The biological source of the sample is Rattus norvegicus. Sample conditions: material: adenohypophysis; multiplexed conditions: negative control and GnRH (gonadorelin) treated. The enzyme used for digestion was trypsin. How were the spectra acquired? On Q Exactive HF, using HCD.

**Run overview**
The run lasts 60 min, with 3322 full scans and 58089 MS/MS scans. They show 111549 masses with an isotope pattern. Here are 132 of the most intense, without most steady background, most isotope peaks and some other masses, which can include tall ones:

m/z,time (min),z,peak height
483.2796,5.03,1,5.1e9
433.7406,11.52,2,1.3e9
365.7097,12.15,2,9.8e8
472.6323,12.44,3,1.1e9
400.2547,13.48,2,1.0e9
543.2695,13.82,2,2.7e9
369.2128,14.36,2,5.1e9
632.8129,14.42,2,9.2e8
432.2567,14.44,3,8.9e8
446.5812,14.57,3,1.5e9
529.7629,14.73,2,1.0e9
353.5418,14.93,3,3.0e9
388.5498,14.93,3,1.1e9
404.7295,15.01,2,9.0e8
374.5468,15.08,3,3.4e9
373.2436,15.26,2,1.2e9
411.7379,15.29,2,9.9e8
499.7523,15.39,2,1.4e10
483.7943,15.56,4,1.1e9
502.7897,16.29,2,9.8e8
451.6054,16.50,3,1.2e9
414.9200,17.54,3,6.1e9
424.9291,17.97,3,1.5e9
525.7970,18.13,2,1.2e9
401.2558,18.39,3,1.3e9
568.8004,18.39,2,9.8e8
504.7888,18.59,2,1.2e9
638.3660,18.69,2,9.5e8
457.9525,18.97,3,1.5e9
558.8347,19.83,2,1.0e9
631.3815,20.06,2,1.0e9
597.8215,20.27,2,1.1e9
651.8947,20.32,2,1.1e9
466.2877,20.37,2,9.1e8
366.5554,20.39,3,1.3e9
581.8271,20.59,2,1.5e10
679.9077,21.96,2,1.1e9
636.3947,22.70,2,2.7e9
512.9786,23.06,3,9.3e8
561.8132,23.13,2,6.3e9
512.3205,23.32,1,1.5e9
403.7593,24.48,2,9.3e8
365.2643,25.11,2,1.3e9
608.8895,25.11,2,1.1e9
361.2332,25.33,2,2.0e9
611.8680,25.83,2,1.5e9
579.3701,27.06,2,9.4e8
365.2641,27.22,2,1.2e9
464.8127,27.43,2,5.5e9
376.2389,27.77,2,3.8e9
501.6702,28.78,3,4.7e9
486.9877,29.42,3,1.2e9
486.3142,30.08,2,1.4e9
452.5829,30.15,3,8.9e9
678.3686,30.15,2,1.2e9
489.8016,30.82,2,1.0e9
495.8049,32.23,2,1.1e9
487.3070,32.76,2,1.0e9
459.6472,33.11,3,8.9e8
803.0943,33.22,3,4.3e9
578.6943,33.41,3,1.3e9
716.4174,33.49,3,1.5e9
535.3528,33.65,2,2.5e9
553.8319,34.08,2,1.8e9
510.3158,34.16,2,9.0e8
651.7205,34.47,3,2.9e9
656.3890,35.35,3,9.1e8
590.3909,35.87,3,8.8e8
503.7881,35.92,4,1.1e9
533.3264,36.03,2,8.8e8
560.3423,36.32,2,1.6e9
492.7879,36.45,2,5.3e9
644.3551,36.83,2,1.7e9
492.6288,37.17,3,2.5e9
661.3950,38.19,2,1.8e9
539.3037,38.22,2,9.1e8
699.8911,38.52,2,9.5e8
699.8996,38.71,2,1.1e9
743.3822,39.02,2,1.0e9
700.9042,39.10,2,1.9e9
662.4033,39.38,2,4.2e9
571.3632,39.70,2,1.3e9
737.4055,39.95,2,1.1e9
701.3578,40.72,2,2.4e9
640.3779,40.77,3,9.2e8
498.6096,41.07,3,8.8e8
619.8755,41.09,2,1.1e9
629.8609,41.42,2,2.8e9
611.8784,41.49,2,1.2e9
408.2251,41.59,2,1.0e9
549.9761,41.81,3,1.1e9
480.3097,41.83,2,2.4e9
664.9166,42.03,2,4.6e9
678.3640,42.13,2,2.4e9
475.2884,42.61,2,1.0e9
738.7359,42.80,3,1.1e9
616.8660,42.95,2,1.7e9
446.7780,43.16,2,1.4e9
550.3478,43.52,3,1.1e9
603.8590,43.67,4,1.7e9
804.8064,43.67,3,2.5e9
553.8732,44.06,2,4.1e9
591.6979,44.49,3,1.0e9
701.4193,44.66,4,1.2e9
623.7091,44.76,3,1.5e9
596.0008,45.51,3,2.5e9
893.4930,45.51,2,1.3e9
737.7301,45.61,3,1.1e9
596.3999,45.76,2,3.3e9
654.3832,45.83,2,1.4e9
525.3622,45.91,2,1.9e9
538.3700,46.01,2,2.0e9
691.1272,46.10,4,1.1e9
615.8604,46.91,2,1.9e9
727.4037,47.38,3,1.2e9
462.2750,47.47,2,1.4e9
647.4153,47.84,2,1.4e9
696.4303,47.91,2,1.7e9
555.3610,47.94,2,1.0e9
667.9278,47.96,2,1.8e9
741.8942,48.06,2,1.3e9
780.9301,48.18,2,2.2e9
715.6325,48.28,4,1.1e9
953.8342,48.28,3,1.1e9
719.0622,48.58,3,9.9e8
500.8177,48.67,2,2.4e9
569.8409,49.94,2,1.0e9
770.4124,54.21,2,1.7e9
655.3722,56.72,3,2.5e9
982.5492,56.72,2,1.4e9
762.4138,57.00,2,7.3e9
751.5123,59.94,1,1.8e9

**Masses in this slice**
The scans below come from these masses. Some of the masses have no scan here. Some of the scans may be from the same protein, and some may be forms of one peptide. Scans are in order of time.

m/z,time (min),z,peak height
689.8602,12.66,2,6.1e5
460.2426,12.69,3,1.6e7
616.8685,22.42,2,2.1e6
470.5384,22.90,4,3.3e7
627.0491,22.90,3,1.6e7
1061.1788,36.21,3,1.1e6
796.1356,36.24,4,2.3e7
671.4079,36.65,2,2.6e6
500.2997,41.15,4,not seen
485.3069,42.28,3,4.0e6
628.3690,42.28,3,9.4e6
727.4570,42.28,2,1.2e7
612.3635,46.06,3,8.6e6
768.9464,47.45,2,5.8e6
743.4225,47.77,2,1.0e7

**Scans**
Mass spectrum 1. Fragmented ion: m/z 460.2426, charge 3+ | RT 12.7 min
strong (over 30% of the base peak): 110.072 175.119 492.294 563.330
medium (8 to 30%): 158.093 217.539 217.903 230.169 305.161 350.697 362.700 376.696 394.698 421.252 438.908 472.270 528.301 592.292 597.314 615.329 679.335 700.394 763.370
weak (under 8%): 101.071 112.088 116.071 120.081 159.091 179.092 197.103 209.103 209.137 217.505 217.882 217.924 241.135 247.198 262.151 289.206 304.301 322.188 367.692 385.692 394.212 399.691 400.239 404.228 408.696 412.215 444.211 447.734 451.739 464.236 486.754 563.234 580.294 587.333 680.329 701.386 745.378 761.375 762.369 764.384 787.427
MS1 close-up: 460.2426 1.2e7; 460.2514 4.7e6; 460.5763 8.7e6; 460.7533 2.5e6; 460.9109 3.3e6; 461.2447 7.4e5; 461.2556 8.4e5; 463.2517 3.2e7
Fragment ions: 175.12 is y(1) +R | 322.19 is y(2) +F | 421.25 is y(3) +V | 492.29 is y(4) +A | 563.33 is y(5) +A | 700.39 is y(6) +H | 350.70 is y(6)++ | 787.43 is y(7) +S | 394.21 is y(7)++ | 464.24 is b(2) +[TMT6plex]-SM[Oxidation] | 592.29 is b(3) +Q | 679.34 is b(4) +S | 408.70 is b(5)++ +H | 444.21 is b(6)++ +A | 158.09 is y(1)-NH3 | 305.16 is y(2)-NH3 | 404.23 is y(3)-NH3 | 400.24 is b(2)-CH4SO | 528.30 is b(3)-CH4SO | 615.33 is b(4)-CH4SO | 399.69 is b(5)-H2O++ | 289.21 is a(1) | 438.91 is parent-CH4SO+++ | 209.10 is int HA | 101.07 is imm(Q) | 110.07 is imm(H) | 112.09 is imm(R-NH3) | 120.08 is imm(F) | 230.17 is tag ion
Proposed peptides:
- [TMT6plex]-SM[Oxidation]QSHAAVFR	99%

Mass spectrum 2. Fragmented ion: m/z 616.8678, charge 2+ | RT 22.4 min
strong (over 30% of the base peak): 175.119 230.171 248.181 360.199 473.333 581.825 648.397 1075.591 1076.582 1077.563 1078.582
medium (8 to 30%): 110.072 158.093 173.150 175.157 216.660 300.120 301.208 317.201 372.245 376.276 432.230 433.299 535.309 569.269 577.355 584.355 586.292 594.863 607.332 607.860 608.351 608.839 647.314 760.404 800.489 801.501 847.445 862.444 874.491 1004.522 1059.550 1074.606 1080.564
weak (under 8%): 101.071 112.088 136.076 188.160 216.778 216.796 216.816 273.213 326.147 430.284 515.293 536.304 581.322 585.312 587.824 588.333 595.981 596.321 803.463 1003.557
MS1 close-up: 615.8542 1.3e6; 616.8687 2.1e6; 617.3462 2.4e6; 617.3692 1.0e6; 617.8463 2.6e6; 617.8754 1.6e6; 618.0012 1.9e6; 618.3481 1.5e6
Fragment ions: 376.28 is y(1) +K[TMT6plex] | 473.33 is y(2) +P | 801.50 is y(5) +TNL | 317.20 is b(1) +[TMT6plex]-S | 432.23 is b(2) +D | 647.31 is b(4) +TN | 760.40 is b(5) +L | 607.86 is parent-H2O++ | 608.35 is parent-NH3++ | 230.17 is tag ion
Proposed peptides:
- [TMT6plex]-SDTNLPK[TMT6plex]	90%

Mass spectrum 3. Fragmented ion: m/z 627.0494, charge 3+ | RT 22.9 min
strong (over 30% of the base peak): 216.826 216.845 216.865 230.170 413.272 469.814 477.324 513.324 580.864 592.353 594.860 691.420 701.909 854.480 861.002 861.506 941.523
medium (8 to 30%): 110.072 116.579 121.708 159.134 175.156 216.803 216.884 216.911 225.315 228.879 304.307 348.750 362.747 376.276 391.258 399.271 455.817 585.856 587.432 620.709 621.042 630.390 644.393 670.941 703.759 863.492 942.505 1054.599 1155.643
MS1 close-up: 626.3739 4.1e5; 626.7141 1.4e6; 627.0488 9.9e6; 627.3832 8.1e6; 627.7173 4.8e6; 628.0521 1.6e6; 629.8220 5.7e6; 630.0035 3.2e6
Fragment ions: 376.28 is y(1) +K[TMT6plex] | 477.32 is y(2) +T | 592.35 is y(3) +D | 691.42 is y(4) +V | 854.48 is y(5) +Y | 941.52 is y(6) +S | 1054.60 is y(7) +L | 1155.64 is y(8) +T | 587.43 is b(1) +[TMT6plex]-K[TMT6plex] | 362.75 is b(2)++ +H | 413.27 is b(3)++ +T | 469.81 is b(4)++ +L | 513.32 is b(5)++ +S | 594.86 is b(6)++ +Y | 644.39 is b(7)++ +V | 701.91 is b(8)++ +D | 585.86 is b(6)-H2O++ | 621.04 is parent-H2O+++ | 110.07 is imm(H) | 230.17 is tag ion
Proposed peptides:
- [TMT6plex]-K[TMT6plex]HTLSYVDTK[TMT6plex]	99%

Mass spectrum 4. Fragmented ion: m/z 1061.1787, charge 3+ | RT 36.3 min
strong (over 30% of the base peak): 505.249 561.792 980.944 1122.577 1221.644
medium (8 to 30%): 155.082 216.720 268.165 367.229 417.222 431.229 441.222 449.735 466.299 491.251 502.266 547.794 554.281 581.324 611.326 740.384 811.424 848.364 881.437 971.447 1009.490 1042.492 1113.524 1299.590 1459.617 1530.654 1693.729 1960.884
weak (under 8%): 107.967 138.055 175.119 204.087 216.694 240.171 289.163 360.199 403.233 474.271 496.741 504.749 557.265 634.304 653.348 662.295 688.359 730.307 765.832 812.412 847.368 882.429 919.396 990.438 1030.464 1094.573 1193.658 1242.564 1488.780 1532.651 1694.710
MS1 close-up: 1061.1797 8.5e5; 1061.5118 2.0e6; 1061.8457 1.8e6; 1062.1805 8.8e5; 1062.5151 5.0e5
Fragment ions: 175.12 is y(1) +R | 289.16 is y(2) +N | 360.20 is y(3) +A | 417.22 is y(4) +G | 554.28 is y(5) +H | 653.35 is y(6) +V | 740.38 is y(7) +S | 811.42 is y(8) +A | 971.45 is y(9) +C[Carbamidomethyl] | 1042.49 is y(10) +A | 1113.52 is y(11) +A | 557.27 is y(11)++ | 1242.56 is y(12) +E | 1299.59 is y(13) +G | 1459.62 is y(14) +C[Carbamidomethyl] | 730.31 is y(14)++ | 1530.65 is y(15) +A | 765.83 is y(15)++ | 1693.73 is y(16) +Y | 847.37 is y(16)++ | 1960.88 is y(19) +PGL | 980.94 is y(19)++ | 1030.46 is y(20)++ +V | 367.23 is b(1) +[TMT6plex]-H | 466.30 is b(2) +V | 581.32 is b(3) +N[Deamidated] | 881.44 is b(6) +GQD | 441.22 is b(6)++ | 1009.49 is b(7) +Q | 505.25 is b(7)++ | 1122.58 is b(8) +I | 561.79 is b(8)++ | 1221.64 is b(9) +V | 611.33 is b(9)++ | 688.36 is b(11)++ +PG | 496.74 is b(7)-NH3++ | 1193.66 is a(9) | 155.08 is int PG | 268.17 is int PGL | 431.23 is int PGLY | 502.27 is int PGLYA | 662.30 is int PGLYAC[Carbamidomethyl]
Proposed peptides:
- [TMT6plex]-HVN[Deamidated]GQDQIVPGLYAC[Carbamidomethyl]GEAAC[Carbamidomethyl]ASVHGANR	99%

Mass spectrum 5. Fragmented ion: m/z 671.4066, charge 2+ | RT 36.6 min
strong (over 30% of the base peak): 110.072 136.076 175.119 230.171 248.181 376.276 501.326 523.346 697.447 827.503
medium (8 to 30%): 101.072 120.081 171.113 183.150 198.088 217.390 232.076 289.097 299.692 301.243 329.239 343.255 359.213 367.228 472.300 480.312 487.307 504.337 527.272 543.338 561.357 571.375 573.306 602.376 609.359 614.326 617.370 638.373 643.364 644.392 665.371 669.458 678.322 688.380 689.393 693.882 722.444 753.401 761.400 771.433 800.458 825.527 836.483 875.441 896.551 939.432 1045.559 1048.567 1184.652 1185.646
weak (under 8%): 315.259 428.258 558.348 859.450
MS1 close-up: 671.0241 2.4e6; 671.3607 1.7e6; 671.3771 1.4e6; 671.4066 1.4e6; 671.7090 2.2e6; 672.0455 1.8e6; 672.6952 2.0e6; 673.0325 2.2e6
Fragment ions: 376.28 is y(1) +K[TMT6plex] | 359.21 is b(1) +[TMT6plex]-E | 472.30 is b(2) +L | 543.34 is b(3) +A | 836.48 is b(5) +RH | 487.31 is y(2)-H2O | 110.07 is imm(H) | 230.17 is tag ion
Proposed peptides:
- [TMT6plex]-ELARHEK[TMT6plex] isolated at M+1	30%
- [TMT6plex]-EIVQGVLAQR	30%
Apparently also in the isolation window: [TMT6plex]-HLEINPDHPIVETLR (3+), giving 175.12 is y(1) | 480.31 is b(2) | 609.36 is b(3) | 722.44 is b(4) | 827.50 is y(7) | 1048.57 is b(7)

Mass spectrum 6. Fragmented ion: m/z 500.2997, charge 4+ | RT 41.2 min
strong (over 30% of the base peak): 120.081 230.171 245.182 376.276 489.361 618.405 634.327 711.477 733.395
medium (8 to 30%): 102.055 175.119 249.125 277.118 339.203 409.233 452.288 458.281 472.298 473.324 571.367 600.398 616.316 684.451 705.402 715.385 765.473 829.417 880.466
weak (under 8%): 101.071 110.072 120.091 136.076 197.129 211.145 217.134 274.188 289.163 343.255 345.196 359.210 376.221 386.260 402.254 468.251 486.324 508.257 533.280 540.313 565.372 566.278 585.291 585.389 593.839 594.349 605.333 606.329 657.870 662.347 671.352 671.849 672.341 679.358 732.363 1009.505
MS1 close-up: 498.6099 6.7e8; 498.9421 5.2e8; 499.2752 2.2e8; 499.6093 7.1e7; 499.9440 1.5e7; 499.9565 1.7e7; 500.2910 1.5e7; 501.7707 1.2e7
Fragment ions: 175.12 is y(1) +R | 585.29 is y(4) +IC[Carbamidomethyl]H | 732.36 is y(5) +F | 829.42 is y(6) +P | 593.84 is y(7)++ +K[TMT6plex] | 657.87 is y(8)++ +Q | 343.26 is b(1) +[TMT6plex]-I | 472.30 is b(2) +E | 571.37 is b(3) +V | 684.45 is b(4) +L | 585.39 is b(6)++ +QK[TMT6plex] | 101.07 is imm(Q) | 102.06 is imm(E) | 110.07 is imm(H) | 120.08 is imm(F) | 230.17 is tag ion
Proposed peptides:
- [TMT6plex]-IEVLQK[TMT6plex]PFIC[Carbamidomethyl]HR	99%
Apparently also in the isolation window: [TMT6plex]-ESSTVFELK[TMT6plex] (3+), giving 376.28 is y(1) | 489.36 is y(2) | 533.28 is b(3) | 618.41 is y(3) | 634.33 is b(4) | 733.40 is b(5) | 765.47 is y(4) | 880.47 is b(6) | 1009.51 is b(7)

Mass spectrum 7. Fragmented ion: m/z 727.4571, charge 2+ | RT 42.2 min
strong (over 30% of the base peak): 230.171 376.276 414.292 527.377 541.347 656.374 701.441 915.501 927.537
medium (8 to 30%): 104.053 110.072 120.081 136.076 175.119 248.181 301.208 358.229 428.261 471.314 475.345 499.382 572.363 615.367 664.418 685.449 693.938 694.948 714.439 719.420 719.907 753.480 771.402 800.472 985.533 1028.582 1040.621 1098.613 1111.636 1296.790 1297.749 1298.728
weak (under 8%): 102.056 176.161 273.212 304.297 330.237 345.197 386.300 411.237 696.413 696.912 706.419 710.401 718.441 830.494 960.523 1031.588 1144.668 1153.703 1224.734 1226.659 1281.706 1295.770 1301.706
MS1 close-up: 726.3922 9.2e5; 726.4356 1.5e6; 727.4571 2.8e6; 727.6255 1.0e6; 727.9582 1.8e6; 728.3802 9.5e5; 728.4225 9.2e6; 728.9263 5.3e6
Fragment ions: 376.28 is y(1) +K[TMT6plex] | 475.35 is y(2) +V | 701.44 is y(4) +PE | 927.54 is y(6) +PE | 1040.62 is y(7) +I | 1153.70 is y(8) +L | 301.21 is b(1) +[TMT6plex]-A | 414.29 is b(2) +L | 527.38 is b(3) +I | 273.21 is a(1) | 386.30 is a(2) | 499.38 is a(3) | 102.06 is imm(E) | 230.17 is tag ion
Proposed peptides:
- [TMT6plex]-ALIPEPEVK[TMT6plex]	99%

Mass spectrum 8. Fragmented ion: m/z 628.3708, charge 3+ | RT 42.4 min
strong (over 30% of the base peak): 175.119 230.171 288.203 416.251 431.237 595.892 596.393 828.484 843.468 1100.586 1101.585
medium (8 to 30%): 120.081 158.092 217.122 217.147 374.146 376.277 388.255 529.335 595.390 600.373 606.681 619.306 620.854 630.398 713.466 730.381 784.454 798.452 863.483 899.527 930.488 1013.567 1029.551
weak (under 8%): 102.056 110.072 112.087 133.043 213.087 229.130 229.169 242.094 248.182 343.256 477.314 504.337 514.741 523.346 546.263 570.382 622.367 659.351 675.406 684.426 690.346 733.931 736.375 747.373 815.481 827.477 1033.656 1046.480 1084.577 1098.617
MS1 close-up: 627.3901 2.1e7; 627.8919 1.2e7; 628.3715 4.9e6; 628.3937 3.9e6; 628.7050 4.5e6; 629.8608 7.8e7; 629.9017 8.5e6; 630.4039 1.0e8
Fragment ions: 175.12 is y(1) +R | 288.20 is y(2) +I | 930.49 is y(8) | 343.26 is b(1) +[TMT6plex]-L | 570.38 is b(4) +AVG | 684.43 is b(5) +N | 477.31 is b(7)++ +IR | 733.93 is b(12)++ | 798.45 is b(13)++ +E | 158.09 is y(1)-NH3 | 622.37 is parent-H2O+++ | 102.06 is imm(E) | 112.09 is imm(R-NH3) | 230.17 is tag ion
Proposed peptides:
- [TMT6plex]-LAVGNIRPESLSEIR	99%

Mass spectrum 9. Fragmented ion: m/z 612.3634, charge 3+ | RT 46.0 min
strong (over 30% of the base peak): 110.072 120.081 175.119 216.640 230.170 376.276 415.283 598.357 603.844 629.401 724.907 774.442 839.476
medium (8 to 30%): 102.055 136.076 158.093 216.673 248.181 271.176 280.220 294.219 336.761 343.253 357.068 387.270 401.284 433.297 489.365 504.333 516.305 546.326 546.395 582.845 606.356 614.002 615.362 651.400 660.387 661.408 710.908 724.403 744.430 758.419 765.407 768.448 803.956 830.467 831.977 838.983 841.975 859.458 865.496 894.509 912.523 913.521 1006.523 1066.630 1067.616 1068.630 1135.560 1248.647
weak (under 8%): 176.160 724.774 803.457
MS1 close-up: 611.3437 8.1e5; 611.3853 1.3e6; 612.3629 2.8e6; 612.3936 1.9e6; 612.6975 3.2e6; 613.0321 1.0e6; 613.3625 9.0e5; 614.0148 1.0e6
Fragment ions: 175.12 is y(1) +R | 387.27 is y(3) +VI | 629.40 is y(5) +LE | 744.43 is y(6) +D | 859.46 is y(7) +D | 1006.52 is y(8) +F | 1135.56 is y(9) +E | 1248.65 is y(10) +I | 294.22 is b(1)++ +[TMT6plex]-K[TMT6plex] | 415.28 is b(3)++ +IE | 546.33 is b(5)++ +FD | 603.84 is b(6)++ +D | 660.39 is b(7)++ +L | 724.91 is b(8)++ +E | 774.44 is b(9)++ +V | 158.09 is y(1)-NH3 | 271.18 is y(2)-NH3 | 606.36 is parent-H2O+++ | 102.06 is imm(E) | 120.08 is imm(F) | 230.17 is tag ion
Proposed peptides:
- [TMT6plex]-K[TMT6plex]IEFDDLEVIR	99%

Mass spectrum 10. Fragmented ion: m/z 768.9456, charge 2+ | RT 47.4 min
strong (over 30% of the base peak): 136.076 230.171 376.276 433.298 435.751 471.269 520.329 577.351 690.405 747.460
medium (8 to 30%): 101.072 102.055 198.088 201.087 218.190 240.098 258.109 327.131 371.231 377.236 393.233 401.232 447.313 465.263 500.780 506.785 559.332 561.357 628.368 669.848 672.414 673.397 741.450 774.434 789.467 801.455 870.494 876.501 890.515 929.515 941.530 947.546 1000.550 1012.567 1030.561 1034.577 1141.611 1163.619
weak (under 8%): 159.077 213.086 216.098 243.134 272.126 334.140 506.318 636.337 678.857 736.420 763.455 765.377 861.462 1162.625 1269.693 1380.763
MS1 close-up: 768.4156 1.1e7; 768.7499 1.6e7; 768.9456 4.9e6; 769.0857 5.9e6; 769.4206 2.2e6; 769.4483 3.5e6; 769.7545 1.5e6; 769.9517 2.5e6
Fragment ions: 376.28 is y(1) +K[TMT6plex] | 774.43 is y(4) +PWD | 861.46 is y(5) +S | 393.23 is b(1) +[TMT6plex]-Y | 506.32 is b(2) +L | 763.46 is b(5) +GLS | 136.08 is imm(Y) | 230.17 is tag ion
Proposed peptides:
- [TMT6plex]-YLGLSPWDK[TMT6plex]	90%
Apparently also in the isolation window: [TMT6plex]-FPPGLEAAEQSAEGLGSGK[TMT6plex] (3+), giving 433.30 is y(2) | 520.33 is y(3) | 577.35 is y(4) | 628.37 is b(4) | 741.45 is b(5) | 747.46 is y(6) | 870.49 is b(6) | 876.50 is y(7) | 941.53 is b(7) | 1012.57 is b(8) | 1141.61 is b(9) | 1162.63 is y(10)

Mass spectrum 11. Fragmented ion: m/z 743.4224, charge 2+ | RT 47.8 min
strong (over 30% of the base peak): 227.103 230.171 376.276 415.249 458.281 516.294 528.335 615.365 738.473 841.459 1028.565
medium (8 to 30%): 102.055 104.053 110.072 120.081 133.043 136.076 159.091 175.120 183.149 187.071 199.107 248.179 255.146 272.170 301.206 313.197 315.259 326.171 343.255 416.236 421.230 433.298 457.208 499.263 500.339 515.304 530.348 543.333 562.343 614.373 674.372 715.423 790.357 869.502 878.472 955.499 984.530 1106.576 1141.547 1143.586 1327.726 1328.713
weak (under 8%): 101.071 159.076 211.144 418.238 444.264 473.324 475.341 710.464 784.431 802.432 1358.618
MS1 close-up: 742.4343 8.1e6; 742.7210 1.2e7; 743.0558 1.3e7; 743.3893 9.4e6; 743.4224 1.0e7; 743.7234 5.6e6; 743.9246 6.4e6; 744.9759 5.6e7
Fragment ions: 376.28 is y(1) +K[TMT6plex] | 1028.57 is y(7) | 1143.59 is y(8) +D | 343.26 is b(1) +[TMT6plex]-L | 458.28 is b(2) +D | 315.26 is a(1) | 120.08 is imm(F) | 230.17 is tag ion
Proposed peptides:
- [TMT6plex]-LDPFSSFSK[TMT6plex]	99%

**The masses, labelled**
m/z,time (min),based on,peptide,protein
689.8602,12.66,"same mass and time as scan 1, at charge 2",[TMT6plex]-SM[Oxidation]QSHAAVFR,Sdha
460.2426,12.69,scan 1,[TMT6plex]-SM[Oxidation]QSHAAVFR,Sdha
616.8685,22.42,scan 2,[TMT6plex]-SDTNLPK[TMT6plex],Dync2h1
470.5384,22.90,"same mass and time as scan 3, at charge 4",[TMT6plex]-K[TMT6plex]HTLSYVDTK[TMT6plex],Sdha
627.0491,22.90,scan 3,[TMT6plex]-K[TMT6plex]HTLSYVDTK[TMT6plex],Sdha
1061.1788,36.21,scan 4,[TMT6plex]-HVN[Deamidated]GQDQIVPGLYAC[Carbamidomethyl]GEAAC[Carbamidomethyl]ASVHGANR,Sdha
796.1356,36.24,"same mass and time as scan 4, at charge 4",[TMT6plex]-HVN[Deamidated]GQDQIVPGLYAC[Carbamidomethyl]GEAAC[Carbamidomethyl]ASVHGANR,Sdha
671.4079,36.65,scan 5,[TMT6plex]-ELARHEK[TMT6plex] isolated at M+1 (only a guess),-
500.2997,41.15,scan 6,[TMT6plex]-IEVLQK[TMT6plex]PFIC[Carbamidomethyl]HR,Fkbp14
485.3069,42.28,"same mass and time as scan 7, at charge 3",[TMT6plex]-ALIPEPEVK[TMT6plex],Fkbp14
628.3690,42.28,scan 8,[TMT6plex]-LAVGNIRPESLSEIR,Dync2h1
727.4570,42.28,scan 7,[TMT6plex]-ALIPEPEVK[TMT6plex],Fkbp14
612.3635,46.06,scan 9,[TMT6plex]-K[TMT6plex]IEFDDLEVIR,Dync2h1
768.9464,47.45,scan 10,[TMT6plex]-YLGLSPWDK[TMT6plex],Cux1
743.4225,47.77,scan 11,[TMT6plex]-LDPFSSFSK[TMT6plex],Cux1

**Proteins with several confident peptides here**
- Scans 1, 3 and 4: 3 peptides of Succinate dehydrogenase [ubiquinone] flavoprotein subunit, mitochondrial (Sdha, Q920L2). These scans cover residues 416-443, 510-519 and 616-625 of its 656 residues.
- Scans 2, 8 and 9: 3 peptides of Cytoplasmic dynein 2 heavy chain 1 (Dync2h1, Q9JJ79). These scans cover residues 152-158, 1087-1097 and 2989-3003 of its 4306 residues.
- Scans 6 and 7: 2 peptides of peptidylprolyl isomerase (Fkbp14, A6K0V4). These scans cover residues 20-40 of its 211 residues.
- Scans 10 and 11: 2 peptides of Protein CASP (Cux1, F1M8J7). These scans cover residues 664-672 and 679-687 of its 763 residues.